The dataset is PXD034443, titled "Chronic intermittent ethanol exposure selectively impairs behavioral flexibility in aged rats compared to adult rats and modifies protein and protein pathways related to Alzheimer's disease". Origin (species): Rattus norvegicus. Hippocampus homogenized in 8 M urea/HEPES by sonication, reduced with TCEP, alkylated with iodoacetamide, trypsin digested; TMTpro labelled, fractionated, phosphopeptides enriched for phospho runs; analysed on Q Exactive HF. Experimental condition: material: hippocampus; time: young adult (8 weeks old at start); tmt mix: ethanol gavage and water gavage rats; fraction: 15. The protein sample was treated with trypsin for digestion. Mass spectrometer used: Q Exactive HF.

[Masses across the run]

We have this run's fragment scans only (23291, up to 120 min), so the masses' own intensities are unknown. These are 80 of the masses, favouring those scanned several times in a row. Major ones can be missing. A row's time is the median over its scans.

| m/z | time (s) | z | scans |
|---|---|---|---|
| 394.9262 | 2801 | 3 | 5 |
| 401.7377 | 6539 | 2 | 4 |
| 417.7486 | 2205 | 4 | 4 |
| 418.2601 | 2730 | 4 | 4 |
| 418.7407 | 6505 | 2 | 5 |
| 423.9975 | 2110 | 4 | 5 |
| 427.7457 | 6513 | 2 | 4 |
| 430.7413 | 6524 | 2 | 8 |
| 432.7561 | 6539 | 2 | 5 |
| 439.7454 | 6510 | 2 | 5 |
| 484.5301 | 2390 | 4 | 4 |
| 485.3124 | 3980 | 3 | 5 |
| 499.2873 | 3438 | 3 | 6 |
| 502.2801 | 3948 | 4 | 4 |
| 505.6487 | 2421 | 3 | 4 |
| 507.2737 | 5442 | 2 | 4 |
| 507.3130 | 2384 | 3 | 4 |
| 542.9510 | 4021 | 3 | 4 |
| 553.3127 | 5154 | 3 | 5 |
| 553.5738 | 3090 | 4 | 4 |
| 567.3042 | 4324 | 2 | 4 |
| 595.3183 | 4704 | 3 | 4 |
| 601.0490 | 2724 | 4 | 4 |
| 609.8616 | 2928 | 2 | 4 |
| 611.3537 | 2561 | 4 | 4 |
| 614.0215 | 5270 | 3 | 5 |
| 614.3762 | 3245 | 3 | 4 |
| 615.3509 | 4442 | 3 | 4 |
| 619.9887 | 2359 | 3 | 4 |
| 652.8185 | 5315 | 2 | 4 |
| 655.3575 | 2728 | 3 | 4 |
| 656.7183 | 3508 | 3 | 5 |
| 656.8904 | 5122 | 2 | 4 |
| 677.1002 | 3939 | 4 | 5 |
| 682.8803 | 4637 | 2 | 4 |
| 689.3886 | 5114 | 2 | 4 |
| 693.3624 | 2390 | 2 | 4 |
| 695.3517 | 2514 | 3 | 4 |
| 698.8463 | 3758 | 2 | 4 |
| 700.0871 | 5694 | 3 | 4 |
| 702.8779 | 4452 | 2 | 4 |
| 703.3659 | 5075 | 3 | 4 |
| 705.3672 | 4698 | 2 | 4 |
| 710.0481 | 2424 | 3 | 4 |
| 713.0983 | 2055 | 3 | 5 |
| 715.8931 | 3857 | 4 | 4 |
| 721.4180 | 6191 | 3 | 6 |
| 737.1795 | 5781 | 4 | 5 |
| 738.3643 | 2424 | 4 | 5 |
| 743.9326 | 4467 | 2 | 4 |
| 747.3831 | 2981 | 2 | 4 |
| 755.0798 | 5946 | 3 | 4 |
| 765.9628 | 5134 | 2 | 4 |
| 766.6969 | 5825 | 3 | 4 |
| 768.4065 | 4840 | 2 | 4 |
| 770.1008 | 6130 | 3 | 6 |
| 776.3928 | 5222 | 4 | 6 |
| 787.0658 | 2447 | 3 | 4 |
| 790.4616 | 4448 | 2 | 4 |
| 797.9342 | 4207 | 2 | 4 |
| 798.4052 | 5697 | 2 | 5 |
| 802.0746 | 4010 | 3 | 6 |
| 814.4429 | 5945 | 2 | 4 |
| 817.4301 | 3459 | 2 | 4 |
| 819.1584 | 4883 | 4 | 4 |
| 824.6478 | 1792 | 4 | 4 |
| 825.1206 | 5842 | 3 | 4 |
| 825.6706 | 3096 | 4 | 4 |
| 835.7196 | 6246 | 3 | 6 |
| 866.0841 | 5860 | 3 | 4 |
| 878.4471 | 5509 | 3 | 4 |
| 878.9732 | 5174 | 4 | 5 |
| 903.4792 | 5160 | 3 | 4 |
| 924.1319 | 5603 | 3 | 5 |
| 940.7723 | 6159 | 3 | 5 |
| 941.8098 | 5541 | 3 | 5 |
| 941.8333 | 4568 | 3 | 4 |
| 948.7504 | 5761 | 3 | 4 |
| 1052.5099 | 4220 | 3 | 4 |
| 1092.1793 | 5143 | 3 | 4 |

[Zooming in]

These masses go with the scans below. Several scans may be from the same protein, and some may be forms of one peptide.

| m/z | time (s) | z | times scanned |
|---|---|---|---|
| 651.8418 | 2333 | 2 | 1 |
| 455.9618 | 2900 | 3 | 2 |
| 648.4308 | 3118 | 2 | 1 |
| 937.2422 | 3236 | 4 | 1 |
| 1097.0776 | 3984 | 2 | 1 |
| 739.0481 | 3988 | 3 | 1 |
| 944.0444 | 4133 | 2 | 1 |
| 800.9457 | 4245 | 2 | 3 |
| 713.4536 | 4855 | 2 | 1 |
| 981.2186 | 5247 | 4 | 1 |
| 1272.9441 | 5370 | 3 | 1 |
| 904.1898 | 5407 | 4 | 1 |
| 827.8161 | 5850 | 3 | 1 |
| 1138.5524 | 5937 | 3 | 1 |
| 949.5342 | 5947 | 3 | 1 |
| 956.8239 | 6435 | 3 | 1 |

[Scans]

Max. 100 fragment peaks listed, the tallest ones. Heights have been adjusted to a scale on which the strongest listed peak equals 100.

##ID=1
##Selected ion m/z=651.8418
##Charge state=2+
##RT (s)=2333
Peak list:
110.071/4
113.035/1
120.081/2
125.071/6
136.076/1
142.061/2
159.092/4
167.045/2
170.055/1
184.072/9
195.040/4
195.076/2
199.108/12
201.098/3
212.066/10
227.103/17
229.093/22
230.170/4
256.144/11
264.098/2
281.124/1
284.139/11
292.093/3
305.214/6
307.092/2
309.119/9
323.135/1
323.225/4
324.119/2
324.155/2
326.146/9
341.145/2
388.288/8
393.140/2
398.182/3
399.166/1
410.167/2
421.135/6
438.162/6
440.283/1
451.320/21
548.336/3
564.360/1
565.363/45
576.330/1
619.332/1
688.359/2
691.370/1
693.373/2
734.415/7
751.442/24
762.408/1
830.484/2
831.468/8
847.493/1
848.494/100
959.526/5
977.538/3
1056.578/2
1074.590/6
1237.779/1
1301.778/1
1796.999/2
Best candidate: NNPEPWNK[+304.2071] (prob. 0.99)
Protein: Cytochrome c oxidase subunit NDUFA4 (Ndufa4, A6IDY9)
Peaks accounted for: y1 (451.320), y2 (565.363), y3 (751.442), y4 (848.494), y5 (977.538), y6 (1074.590), b2 (229.093), b3 (326.146), y2-NH3 (548.336), y3-NH3 (734.415), y4-H2O (830.484), y4-NH3 (831.468), y5-H2O (959.526), y6-H2O (1056.578), b2-NH3 (212.066), b3-NH3 (309.119), b4-NH3 (438.162), a2 (201.098), int PE-CO (199.108), int PE (227.103), int PW-CO (256.144), int PW (284.139), int NPE-H2O (323.135), int PEP (324.155), int NPE (341.145), int PWN (398.182), imm. W (159.092), tag ion (305.214)

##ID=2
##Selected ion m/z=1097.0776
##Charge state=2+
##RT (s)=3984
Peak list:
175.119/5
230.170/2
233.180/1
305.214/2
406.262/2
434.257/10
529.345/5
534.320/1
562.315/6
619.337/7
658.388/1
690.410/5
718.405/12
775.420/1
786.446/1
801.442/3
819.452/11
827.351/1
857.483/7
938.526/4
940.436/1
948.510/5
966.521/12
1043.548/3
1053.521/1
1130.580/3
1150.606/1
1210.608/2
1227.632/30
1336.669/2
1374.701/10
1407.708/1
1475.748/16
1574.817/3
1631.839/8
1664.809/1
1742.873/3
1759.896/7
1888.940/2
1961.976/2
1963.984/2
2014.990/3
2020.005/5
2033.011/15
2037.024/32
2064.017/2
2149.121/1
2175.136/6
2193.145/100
Best candidate: [+304.2071]-EQGVTFPSGEAQEQLIR (prob. 0.99)
Protein: Fatty acid synthase (Fasn, P12785)
Peaks accounted for: y1 (175.119), y4 (529.345), y5 (658.388), y6 (786.446), y7 (857.483), y9 (1043.548), y10 (1130.580), y11 (1227.632), y12 (1374.701), y13 (1475.748), y14 (1574.817), y15 (1631.839), y16 (1759.896), b1 (434.257), b2 (562.315), b3 (619.337), b4 (718.405), b5 (819.452), b6 (966.521), b8 (1150.606), b10 (1336.669), b11 (1407.708), b13 (1664.809), y11-NH3 (1210.608), y16-NH3 (1742.873), b5-H2O (801.442), b6-H2O (948.510), b15-NH3 (1888.940), a1 (406.262), a2 (534.320), a4 (690.410), a6 (938.526), p (2193.145), tag ion (305.214)

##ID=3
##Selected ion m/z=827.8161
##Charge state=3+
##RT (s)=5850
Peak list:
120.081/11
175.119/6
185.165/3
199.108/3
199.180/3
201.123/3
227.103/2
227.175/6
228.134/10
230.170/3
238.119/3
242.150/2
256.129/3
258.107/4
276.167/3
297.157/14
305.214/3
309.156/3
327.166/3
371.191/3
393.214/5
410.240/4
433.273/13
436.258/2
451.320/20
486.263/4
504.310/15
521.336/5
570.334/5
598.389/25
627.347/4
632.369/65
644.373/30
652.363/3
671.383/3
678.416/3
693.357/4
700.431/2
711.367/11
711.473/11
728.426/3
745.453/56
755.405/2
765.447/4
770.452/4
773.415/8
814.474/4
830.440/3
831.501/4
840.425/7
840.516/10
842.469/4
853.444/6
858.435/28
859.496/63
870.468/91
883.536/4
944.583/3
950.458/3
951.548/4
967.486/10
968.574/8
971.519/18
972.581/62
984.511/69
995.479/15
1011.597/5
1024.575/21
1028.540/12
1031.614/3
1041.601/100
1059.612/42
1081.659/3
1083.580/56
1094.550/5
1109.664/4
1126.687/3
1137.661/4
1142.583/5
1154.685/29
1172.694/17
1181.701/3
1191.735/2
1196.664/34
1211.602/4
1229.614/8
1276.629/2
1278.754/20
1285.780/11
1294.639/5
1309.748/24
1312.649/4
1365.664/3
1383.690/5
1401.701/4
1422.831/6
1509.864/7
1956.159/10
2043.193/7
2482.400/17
Best candidate: [+304.2071]-QAQLNLSILLVNPEGPTLTR (prob. 0.99)
Protein: Fatty acid synthase (Fasn, P12785)
Peaks accounted for: y1 (175.119), y2 (276.167), y6 (644.373), y7 (773.415), y8 (870.468), y9 (984.511), y10 (1083.580), y11 (1196.664), y12 (1309.748), y13 (1422.831), y14 (1509.864), b1 (433.273), b2 (504.310), b3 (632.369), b4 (745.453), b5 (859.496), b6 (972.581), b7 (1059.612), b8 (1172.694), b9 (1285.780), y6-NH3 (627.347), y7-H2O (755.405), y8-NH3 (853.444), y9-NH3 (967.486), b4-NH3 (728.426), b5-NH3 (842.469), b7-H2O (1041.601), b8-H2O (1154.685), a5 (831.501), a6 (944.583), a7 (1031.614), int PT (199.108), int IL-CO (199.180), int LS (201.123), int PE (227.103), int IL (227.175), int LN (228.134), int GPT-H2O (238.119), int QL (242.150), int GPT (256.129), tag ion (305.214)

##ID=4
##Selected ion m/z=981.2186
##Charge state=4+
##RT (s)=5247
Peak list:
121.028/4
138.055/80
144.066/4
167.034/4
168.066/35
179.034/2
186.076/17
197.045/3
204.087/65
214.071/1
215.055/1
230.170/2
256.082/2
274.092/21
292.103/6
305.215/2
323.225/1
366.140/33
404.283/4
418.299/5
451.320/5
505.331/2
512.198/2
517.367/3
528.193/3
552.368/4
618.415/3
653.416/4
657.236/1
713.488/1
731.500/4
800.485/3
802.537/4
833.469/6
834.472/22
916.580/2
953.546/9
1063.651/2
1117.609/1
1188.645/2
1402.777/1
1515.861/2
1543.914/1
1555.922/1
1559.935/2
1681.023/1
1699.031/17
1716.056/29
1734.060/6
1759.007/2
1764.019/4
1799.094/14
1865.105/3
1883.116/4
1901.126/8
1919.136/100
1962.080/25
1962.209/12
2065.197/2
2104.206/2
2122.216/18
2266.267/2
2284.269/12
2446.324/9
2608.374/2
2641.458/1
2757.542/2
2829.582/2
Best candidate: [+304.2071]-VLTLANFTTK[+304.2071] with an N-glycan of about 2206 Da, composition not settled (prob. 0.90)
Protein: Thy-1 membrane glycoprotein (Thy1, P01830)
Peaks accounted for: y1 (451.320), y2 (552.368), y3 (653.416), y4 (800.485), b1 (404.283), b2 (517.367), b3 (618.415), b4 (731.500), b5 (802.537), b6 (916.580), b7 (1063.651), b4-H2O (713.488), oxonium HexNAc fragment (138.055), oxonium HexNAc fragment (144.066), oxonium HexNAc-2H2O (168.066), oxonium HexNAc-H2O (186.076), oxonium HexNAc (204.087), oxonium NeuAc-H2O (274.092), oxonium NeuAc (292.103), oxonium HexHexNAc (366.140), oxonium HexHexNAcFuc (512.198), oxonium Hex2HexNAc (528.193), oxonium HexHexNAcNeuAc (657.236), Y0 (1716.056), Y1 (1919.136), Y1+Fuc (2065.197), Y2 (2122.216), Y3 (2284.269), Y4 (2446.324), Y5 (2608.374), tag ion (305.215)

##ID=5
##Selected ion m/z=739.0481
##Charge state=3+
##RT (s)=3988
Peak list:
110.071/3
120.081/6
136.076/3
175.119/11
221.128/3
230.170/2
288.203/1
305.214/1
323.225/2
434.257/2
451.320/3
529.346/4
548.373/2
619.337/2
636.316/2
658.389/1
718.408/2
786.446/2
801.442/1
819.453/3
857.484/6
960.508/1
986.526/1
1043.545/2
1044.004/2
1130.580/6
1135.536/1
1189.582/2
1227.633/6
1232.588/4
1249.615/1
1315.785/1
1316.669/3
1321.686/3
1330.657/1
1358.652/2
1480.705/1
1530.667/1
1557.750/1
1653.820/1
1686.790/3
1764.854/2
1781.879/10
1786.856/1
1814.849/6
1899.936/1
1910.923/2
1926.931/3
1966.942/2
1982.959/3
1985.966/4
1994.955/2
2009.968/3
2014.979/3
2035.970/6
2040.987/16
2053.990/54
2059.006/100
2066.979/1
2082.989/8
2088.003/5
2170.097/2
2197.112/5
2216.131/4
Best candidate: not identified

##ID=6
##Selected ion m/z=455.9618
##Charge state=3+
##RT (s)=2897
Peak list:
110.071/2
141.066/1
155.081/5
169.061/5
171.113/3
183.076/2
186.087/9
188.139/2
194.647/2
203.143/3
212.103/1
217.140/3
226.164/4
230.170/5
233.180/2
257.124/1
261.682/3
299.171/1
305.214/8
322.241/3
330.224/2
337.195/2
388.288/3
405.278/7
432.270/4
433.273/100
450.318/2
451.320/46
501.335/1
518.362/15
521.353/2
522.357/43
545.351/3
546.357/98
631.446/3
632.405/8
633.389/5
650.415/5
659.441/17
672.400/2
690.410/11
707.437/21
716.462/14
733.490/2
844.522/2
Best candidate: [+304.2071]-QILGQAK[+304.2071] (prob. 0.99)
Protein: Cytochrome c oxidase subunit NDUFA4 (Ndufa4, A6IDY9)
Peaks accounted for: y1 (451.320), y1++ (226.164), y2 (522.357), y2++ (261.682), y3 (650.415), y4 (707.437), b1 (433.273), b2 (546.357), b3 (659.441), b4 (716.462), b5 (844.522), y3-H2O (632.405), y3-NH3 (633.389), y4-NH3 (690.410), a1 (405.278), a2 (518.362), a3 (631.446), int LG (171.113), int GQ (186.087), int GQA (257.124), int LGQ (299.171), tag ion (305.214)

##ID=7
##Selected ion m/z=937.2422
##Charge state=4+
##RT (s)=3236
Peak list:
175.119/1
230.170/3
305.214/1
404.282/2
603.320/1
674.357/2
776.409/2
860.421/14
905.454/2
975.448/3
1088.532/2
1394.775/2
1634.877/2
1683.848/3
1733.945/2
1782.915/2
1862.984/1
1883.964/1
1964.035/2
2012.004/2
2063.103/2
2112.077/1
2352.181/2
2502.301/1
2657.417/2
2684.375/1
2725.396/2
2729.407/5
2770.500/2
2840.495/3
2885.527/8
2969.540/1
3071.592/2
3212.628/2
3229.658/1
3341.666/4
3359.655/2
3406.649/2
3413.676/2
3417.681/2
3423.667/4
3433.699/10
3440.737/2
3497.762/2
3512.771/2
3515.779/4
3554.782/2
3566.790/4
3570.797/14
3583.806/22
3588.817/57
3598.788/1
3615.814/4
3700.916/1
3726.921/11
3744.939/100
Best candidate: [+304.2071]-VENEEGK[+304.2071]C[+57.0215]EVTEVNK[+304.2071]LDGEASINNR (prob. 0.99)
Protein: Activator of 90 kDa heat shock protein ATPase homolog 1 (Ahsa1, M0R811)
Peaks accounted for: y1 (175.119), y5 (603.320), y6 (674.357), y8 (860.421), y9 (975.448), y10 (1088.532), y12 (1634.877), y13 (1733.945), y14 (1862.984), y15 (1964.035), y16 (2063.103), y18 (2352.181), b1 (404.282), b4 (776.409), b5 (905.454), b7 (1394.775), b9 (1683.848), b10 (1782.915), b11 (1883.964), b13 (2112.077), b21-H2O (3212.628), b23-NH3 (3440.737), b24-NH3 (3554.782), tag ion (305.214)

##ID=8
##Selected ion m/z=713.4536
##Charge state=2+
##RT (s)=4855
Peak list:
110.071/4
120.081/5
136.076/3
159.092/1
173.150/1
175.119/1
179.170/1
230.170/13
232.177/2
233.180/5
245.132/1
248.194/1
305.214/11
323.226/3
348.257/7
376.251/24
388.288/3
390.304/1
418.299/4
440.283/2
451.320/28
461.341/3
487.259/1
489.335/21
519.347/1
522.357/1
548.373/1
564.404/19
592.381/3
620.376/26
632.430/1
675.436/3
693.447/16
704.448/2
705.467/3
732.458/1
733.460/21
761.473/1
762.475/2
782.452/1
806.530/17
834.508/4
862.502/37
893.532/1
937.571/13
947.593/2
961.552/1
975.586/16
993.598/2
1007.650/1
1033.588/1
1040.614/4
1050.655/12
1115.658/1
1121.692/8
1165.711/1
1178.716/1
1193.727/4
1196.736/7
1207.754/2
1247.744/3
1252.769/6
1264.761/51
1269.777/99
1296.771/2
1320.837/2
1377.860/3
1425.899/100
Best candidate: [+304.2071]-ALMLELK[+304.2071] (prob. 0.99)
Protein: E2 ubiquitin-conjugating enzyme (Ube2r2, B2RZ96)
Peaks accounted for: y1 (451.320), y2 (564.404), y3 (693.447), y4 (806.530), y5 (937.571), y6 (1050.655), b1 (376.251), b2 (489.335), b3 (620.376), b4 (733.460), b5 (862.502), b6 (975.586), y3-H2O (675.436), a1 (348.257), a2 (461.341), a3 (592.381), a4 (705.467), a5 (834.508), a6 (947.593), p-H2O++ (704.448), p (1425.899), int LM (245.132), int LMLE (487.259), tag ion (305.214)

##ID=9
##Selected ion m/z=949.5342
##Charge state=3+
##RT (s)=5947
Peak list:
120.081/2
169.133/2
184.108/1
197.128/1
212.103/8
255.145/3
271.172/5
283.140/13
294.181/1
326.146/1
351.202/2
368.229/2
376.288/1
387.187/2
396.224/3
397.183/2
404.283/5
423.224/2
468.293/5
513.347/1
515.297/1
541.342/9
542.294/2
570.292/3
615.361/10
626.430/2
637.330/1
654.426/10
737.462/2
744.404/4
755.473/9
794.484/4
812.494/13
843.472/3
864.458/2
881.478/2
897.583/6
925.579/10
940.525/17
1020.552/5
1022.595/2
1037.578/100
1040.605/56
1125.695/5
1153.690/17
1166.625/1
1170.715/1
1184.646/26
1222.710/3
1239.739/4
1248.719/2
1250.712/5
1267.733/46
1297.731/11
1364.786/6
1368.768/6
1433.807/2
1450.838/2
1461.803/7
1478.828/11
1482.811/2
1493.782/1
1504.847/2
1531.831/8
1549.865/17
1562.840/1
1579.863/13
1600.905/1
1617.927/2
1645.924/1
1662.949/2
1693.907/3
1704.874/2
Best candidate: [+304.2071]-VHLTGIDINPNALFPPVEFPVPR (prob. 0.99)
Protein: Fatty acid synthase (Fasn, P12785)
Peaks accounted for: y4 (468.293), y5 (615.361), y6 (744.404), y7 (843.472), y8 (940.525), y9 (1037.578), y10 (1184.646), y11 (1297.731), y12 (1368.768), y13 (1482.811), y14 (1579.863), y15 (1693.907), b1 (404.283), b2 (541.342), b2++ (271.172), b3 (654.426), b4 (755.473), b5 (812.494), b6 (925.579), b7 (1040.605), b8 (1153.690), b9 (1267.733), b10 (1364.786), b11 (1478.828), b12 (1549.865), b13 (1662.949), y2-NH3 (255.145), y9-NH3 (1020.552), y10-H2O (1166.625), y14-NH3 (1562.840), b4-H2O (737.462), b5-H2O (794.484), b7-H2O (1022.595), b9-NH3 (1250.712), b11-NH3 (1461.803), b13-NH3 (1645.924), a1 (376.288), a2 (513.347), a3 (626.430), a6 (897.583), a8 (1125.695), a9 (1239.739), a11 (1450.838), int PV-CO (169.133), int NP-CO (184.108), int PV (197.128), int NP (212.103), int PNA (283.140), int PPV (294.181), int NPN (326.146), int TGID (387.187), int PNAL (396.224), int NPNA (397.183), int PPVE (423.224), int PPVEF (570.292), imm. F (120.081)

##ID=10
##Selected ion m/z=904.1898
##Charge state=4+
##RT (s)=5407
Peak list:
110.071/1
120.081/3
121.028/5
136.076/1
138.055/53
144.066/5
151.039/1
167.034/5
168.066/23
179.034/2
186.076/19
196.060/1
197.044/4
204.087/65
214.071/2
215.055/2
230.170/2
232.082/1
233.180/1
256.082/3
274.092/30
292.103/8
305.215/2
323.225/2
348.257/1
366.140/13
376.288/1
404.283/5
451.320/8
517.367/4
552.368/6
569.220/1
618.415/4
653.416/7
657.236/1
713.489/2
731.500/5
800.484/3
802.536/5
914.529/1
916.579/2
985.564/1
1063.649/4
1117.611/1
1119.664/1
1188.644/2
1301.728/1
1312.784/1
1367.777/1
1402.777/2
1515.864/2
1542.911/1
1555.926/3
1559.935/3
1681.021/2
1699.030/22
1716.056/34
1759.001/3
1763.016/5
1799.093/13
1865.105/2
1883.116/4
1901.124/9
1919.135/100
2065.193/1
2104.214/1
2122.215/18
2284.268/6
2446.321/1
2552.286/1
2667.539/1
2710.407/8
Best candidate: [+304.2071]-VLTLAN[+1897.6821]FTTK[+304.2071] (prob. 0.90)
Protein: Thy-1 membrane glycoprotein (Thy1, P01830)
Peaks accounted for: y1 (451.320), y2 (552.368), y3 (653.416), y4 (800.484), y5 (914.529), y6 (985.564), y9 (1312.784), b1 (404.283), b2 (517.367), b3 (618.415), b4 (731.500), b5 (802.536), b6 (916.579), b7 (1063.649), b4-H2O (713.489), a1 (376.288), oxonium HexNAc fragment (138.055), oxonium HexNAc fragment (144.066), oxonium HexNAc-2H2O (168.066), oxonium HexNAc-H2O (186.076), oxonium HexNAc (204.087), oxonium NeuAc-H2O (274.092), oxonium NeuAc (292.103), oxonium HexHexNAc (366.140), oxonium HexHexNAcNeuAc (657.236), Y0 (1716.056), Y1 (1919.135), Y1+Fuc (2065.193), Y2 (2122.215), Y3 (2284.268), Y4 (2446.321), imm. F (120.081), tag ion (305.215)

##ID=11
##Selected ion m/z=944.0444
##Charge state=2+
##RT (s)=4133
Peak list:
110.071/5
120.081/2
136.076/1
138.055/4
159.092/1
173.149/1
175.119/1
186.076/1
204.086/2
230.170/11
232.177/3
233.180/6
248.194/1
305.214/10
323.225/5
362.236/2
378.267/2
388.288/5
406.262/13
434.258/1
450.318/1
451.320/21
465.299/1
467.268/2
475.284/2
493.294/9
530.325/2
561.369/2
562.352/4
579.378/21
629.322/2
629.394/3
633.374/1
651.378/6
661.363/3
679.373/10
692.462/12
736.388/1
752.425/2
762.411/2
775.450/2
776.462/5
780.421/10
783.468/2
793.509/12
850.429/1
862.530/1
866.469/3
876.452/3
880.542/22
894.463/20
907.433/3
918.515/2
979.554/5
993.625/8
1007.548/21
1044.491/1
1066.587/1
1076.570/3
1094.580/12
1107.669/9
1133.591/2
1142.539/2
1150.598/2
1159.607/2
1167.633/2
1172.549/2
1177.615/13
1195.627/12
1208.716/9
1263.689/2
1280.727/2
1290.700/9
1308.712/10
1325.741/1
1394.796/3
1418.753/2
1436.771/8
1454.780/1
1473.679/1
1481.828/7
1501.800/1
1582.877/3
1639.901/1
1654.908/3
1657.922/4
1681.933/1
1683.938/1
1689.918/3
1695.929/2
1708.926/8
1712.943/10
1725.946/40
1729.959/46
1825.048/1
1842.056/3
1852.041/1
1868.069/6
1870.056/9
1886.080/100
Best candidate: [+304.2071]-TSWTNLSTIQK[+304.2071] (prob. 0.99)
Protein: Tudor and KH domain-containing protein (Tdrkh, A6K2Q7)
Peaks accounted for: y1 (451.320), y2 (579.378), y3 (692.462), y4 (793.509), y5 (880.542), y6 (993.625), y7 (1107.669), y8 (1208.716), y9 (1394.796), y10 (1481.828), b1 (406.262), b2 (493.294), b3 (679.373), b4 (780.421), b5 (894.463), b6 (1007.548), b7 (1094.580), b8 (1195.627), b9 (1308.712), b10 (1436.771), y2-H2O (561.369), y2-NH3 (562.352), y5-H2O (862.530), b2-H2O (475.284), b3-H2O (661.363), b4-H2O (762.411), b5-H2O (876.452), b7-H2O (1076.570), b8-H2O (1177.615), b9-H2O (1290.700), b10-H2O (1418.753), a1 (378.267), a2 (465.299), a3 (651.378), a4 (752.425), a5 (866.469), a6 (979.554), a7 (1066.587), a8 (1167.633), imm. W (159.092), tag ion (305.214)

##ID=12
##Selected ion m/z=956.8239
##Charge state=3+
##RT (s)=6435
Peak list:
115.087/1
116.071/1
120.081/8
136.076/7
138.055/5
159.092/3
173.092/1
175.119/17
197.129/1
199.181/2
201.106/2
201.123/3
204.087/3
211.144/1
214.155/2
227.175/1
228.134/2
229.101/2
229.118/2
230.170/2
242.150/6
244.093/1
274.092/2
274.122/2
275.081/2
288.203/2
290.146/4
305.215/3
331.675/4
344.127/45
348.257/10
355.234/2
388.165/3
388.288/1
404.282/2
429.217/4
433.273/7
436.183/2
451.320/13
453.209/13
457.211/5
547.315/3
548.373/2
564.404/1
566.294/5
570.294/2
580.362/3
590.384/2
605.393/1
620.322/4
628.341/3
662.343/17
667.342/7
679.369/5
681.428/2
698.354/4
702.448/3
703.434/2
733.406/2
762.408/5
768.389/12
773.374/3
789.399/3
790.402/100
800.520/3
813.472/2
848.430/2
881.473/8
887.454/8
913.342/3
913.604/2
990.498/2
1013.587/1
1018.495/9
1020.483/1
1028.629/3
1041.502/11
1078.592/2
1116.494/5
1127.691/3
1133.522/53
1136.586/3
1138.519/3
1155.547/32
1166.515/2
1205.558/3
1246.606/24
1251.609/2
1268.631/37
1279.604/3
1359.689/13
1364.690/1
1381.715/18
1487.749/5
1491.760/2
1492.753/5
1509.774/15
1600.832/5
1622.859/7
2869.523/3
Best candidate: [+304.2071]-QNDQPMDILQIINC[+57.0215]LTTIYDR (prob. 0.99)
Protein: Dystrophin (Dmd, P11530)
Peaks accounted for: y1 (175.119), y2 (290.146), y3 (453.209), y4 (566.294), y5 (667.342), y6 (768.389), y7 (881.473), y8 (1041.502), y9 (1155.547), y10 (1268.631), y11 (1381.715), y12 (1509.774), y13 (1622.859), b1 (433.273), b2 (547.315), b3 (662.343), b4 (790.402), b5 (887.454), b6 (1018.495), b7 (1133.522), b8 (1246.606), b9 (1359.689), b10 (1487.749), b11 (1600.832), y3-NH3 (436.183), y9-NH3 (1138.519), y10-NH3 (1251.609), y11-NH3 (1364.690), y12-H2O (1491.760), y12-NH3 (1492.753), b4-NH3 (773.374), b7-NH3 (1116.494), a4 (762.408), a6 (990.498), int IL-CO (199.181), int PM-CO (201.106), int DI-CO (201.123), int LQ-CO (214.155), int IL (227.175), int IN (228.134), int PM (229.101), int DI (229.118), int LQ (242.150), int DQ (244.093), int C[+57.0215]L (274.122), int NC[+57.0215] (275.081), int PMD (344.127), int ILQ (355.234), int INC[+57.0215] (388.165), int PMDI (457.211), int PMDIL (570.294), int PMDILQ (698.354), imm. Y (136.076), tag ion (305.215)

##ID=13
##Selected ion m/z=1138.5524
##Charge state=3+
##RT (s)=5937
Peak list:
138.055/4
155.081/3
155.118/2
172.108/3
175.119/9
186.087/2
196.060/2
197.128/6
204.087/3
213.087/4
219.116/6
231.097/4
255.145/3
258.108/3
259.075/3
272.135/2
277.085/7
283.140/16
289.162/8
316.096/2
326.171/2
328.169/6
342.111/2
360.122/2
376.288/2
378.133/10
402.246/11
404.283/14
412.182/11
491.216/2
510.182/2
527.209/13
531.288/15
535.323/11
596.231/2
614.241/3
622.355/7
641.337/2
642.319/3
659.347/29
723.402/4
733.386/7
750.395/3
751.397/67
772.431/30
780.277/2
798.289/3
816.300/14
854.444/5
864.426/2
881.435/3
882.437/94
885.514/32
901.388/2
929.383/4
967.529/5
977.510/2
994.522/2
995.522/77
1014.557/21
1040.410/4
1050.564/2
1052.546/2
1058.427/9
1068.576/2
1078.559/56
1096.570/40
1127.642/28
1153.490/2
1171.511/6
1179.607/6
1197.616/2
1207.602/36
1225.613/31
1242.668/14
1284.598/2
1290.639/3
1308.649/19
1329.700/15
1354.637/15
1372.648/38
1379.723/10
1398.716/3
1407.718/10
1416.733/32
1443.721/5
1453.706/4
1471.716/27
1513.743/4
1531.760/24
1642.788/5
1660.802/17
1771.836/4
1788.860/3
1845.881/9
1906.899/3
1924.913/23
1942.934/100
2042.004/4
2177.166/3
Best candidate: [+304.2071]-VMSEMLTEM[+15.9949]VPGQEDSSDLELLQELNR (prob. 0.99)
Protein: Target of myb1 like 2 membrane trafficking protein (Tom1l2, A0A8I5ZP70)
Peaks accounted for: y1 (175.119), y2 (289.162), y3 (402.246), y4 (531.288), y5 (659.347), y6 (772.431), y7 (885.514), y8 (1014.557), y9 (1127.642), y10 (1242.668), y11 (1329.700), y12 (1416.733), y13 (1531.760), y14 (1660.802), y15 (1788.860), y16 (1845.881), y17 (1942.934), y18 (2042.004), b1 (404.283), b2 (535.323), b3 (622.355), b4 (751.397), b5 (882.437), b6 (995.522), b7 (1096.570), b8 (1225.613), b9 (1372.648), b10 (1471.716), y2-NH3 (272.135), y5-H2O (641.337), y5-NH3 (642.319), y12-H2O (1398.716), y13-H2O (1513.743), y14-H2O (1642.788), y15-NH3 (1771.836), y17-H2O (1924.913), b4-H2O (733.386), b5-H2O (864.426), b6-H2O (977.510), b7-H2O (1078.559), b8-H2O (1207.602), b9-CH4SO (1308.649), b9-H2O (1354.637), b10-CH4SO (1407.718), b10-H2O (1453.706), a1 (376.288), a4 (723.402), a5 (854.444), a6 (967.529), a7 (1068.576), a8 (1197.616), a10 (1443.721), int PG (155.081), int GQ (186.087), int VP (197.128), int TE-H2O (213.087), int TE (231.097), int QE (258.108), int EM[+15.9949]-H2O (259.075), int EM[+15.9949] (277.085), int PGQ (283.140), int TEM[+15.9949]-H2O (360.122), int TEM[+15.9949] (378.133), int PGQE (412.182), int LTEM[+15.9949] (491.216), int PGQED (527.209), int PGQEDS (614.241)

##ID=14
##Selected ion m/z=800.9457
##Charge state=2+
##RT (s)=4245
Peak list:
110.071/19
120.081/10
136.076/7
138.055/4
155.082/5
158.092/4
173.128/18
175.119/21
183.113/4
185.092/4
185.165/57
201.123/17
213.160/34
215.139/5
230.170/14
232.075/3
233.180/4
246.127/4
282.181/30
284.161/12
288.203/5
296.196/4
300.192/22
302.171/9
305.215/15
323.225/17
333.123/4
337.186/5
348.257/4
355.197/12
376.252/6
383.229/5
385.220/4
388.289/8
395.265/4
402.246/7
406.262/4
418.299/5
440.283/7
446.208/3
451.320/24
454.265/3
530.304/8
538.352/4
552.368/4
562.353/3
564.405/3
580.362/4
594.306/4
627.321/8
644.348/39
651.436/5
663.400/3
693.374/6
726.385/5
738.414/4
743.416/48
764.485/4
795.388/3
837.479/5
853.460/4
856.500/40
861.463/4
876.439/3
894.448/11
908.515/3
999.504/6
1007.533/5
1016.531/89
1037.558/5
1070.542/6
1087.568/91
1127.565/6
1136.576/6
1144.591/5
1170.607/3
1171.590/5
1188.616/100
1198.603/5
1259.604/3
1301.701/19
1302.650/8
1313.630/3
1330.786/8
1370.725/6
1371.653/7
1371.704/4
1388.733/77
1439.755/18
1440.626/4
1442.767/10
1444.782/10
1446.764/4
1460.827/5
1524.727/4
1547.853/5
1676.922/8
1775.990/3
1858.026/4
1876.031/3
Best candidate: VISLTAC[+57.0215]LVNQNLR (prob. 0.99)
Protein: Thy-1 membrane glycoprotein (Thy1, P01830)
Peaks accounted for: y1 (175.119), y2 (288.203), y3 (402.246), y4 (530.304), y5 (644.348), y6 (743.416), y7 (856.500), y8 (1016.531), y9 (1087.568), y10 (1188.616), y11 (1301.701), y12 (1388.733), b2 (213.160), b3 (300.192), y1-NH3 (158.092), y3-NH3 (385.220), y5-NH3 (627.321), y6-NH3 (726.385), y8-NH3 (999.504), y9-NH3 (1070.542), y10-H2O (1170.607), y10-NH3 (1171.590), y12-H2O (1370.725), y12-NH3 (1371.704), b3-H2O (282.181), b4-H2O (395.265), a2 (185.165), int IS-CO (173.128), int IS-H2O (183.113), int IS (201.123), int LT (215.139), int AC[+57.0215] (232.075), int SLT-H2O (284.161), int SLT (302.171), int TAC[+57.0215] (333.123), int LTAC[+57.0215] (446.208)

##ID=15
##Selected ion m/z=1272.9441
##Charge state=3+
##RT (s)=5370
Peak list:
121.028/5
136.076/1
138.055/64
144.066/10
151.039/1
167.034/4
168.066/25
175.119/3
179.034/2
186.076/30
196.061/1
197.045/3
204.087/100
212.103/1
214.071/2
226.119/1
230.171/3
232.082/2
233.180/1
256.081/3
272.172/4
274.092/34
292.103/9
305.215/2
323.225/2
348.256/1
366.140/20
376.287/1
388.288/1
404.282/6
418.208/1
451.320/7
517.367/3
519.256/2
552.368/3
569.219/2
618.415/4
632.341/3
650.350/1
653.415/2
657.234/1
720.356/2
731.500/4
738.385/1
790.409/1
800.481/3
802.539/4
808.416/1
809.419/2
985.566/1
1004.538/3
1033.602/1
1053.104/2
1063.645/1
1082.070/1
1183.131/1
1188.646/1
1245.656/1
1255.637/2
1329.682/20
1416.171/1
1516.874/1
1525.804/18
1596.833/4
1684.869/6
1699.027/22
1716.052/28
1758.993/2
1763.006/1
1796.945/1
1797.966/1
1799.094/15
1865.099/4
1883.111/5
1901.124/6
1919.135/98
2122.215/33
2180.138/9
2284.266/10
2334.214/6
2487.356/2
Best candidate: [+304.2071]-VLTLANFTTK[+304.2071] carrying about 2101 Da of N-glycan of unsettled composition (prob. 0.90)
Protein: Thy-1 membrane glycoprotein (Thy1, P01830)
Peaks accounted for: y1 (451.320), y2 (552.368), y3 (653.415), y4 (800.481), y6 (985.566), b1 (404.282), b2 (517.367), b3 (618.415), b4 (731.500), b5 (802.539), b7 (1063.645), a1 (376.287), oxonium HexNAc fragment (138.055), oxonium HexNAc fragment (144.066), oxonium HexNAc-2H2O (168.066), oxonium HexNAc-H2O (186.076), oxonium HexNAc (204.087), oxonium NeuAc-H2O (274.092), oxonium NeuAc (292.103), oxonium HexHexNAc (366.140), oxonium HexHexNAcNeuAc (657.234), Y0 (1716.052), Y1 (1919.135), Y2 (2122.215), Y3 (2284.266), tag ion (305.215)

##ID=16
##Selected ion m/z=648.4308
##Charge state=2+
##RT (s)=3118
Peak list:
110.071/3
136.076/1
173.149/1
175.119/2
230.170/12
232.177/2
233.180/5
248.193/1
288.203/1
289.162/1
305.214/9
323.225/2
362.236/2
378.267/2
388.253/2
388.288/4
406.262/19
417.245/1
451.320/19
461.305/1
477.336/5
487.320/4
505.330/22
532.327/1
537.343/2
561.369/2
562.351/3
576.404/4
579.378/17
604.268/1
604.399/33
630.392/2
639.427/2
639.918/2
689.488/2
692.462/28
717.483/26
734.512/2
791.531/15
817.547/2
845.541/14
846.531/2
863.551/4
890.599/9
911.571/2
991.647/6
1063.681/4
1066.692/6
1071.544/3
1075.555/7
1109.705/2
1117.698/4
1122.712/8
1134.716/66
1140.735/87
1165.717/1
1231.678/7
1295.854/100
Best candidate: unknown

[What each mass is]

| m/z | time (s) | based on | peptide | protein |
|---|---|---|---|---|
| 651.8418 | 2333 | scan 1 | NNPEPWNK[+304.2071] | Ndufa4 |
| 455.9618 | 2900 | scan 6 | [+304.2071]-QILGQAK[+304.2071] | Ndufa4 |
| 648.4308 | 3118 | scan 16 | not assigned | - |
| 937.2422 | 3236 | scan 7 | [+304.2071]-VENEEGK[+304.2071]C[+57.0215]EVTEVNK[+304.2071]LDGEASINNR | Ahsa1 |
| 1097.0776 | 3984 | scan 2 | [+304.2071]-EQGVTFPSGEAQEQLIR | Fasn |
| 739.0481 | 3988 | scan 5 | not assigned | - |
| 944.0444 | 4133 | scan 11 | [+304.2071]-TSWTNLSTIQK[+304.2071] | Tdrkh |
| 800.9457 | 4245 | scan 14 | VISLTAC[+57.0215]LVNQNLR | Thy1 |
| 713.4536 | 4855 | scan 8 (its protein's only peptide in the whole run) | [+304.2071]-ALMLELK[+304.2071] | Ube2r2 (rests on one peptide) |
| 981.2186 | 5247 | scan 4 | [+304.2071]-VLTLANFTTK[+304.2071], glycosylated (about 2206 Da of glycan, composition uncertain) | Thy1 |
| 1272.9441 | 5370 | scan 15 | [+304.2071]-VLTLANFTTK[+304.2071] carrying about 2101 Da of N-glycan of unsettled composition | Thy1 |
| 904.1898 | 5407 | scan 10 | [+304.2071]-VLTLAN[+1897.6821]FTTK[+304.2071] | Thy1 |
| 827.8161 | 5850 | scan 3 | [+304.2071]-QAQLNLSILLVNPEGPTLTR | Fasn |
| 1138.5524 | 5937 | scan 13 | [+304.2071]-VMSEMLTEM[+15.9949]VPGQEDSSDLELLQELNR | Tom1l2 |
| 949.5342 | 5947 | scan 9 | [+304.2071]-VHLTGIDINPNALFPPVEFPVPR | Fasn |
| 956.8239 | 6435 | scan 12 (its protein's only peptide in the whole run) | [+304.2071]-QNDQPMDILQIINC[+57.0215]LTTIYDR | Dmd (rests on one peptide) |

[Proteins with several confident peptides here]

- Scans 1 and 6: 2 peptides of Cytochrome c oxidase subunit NDUFA4 (Ndufa4, A6IDY9). These scans cover residues 4-10 and 49-56 of its 82 residues.
- Scans 2, 3 and 9: 3 peptides of Fatty acid synthase (Fasn, P12785). These scans cover residues 258-274, 803-825 and 2208-2227 of its 2505 residues.
- Scans 4, 10, 14 and 15: 2 peptides of Thy-1 membrane glycoprotein (Thy1, P01830). These scans cover residues 22-35 and 88-97 of its 161 residues.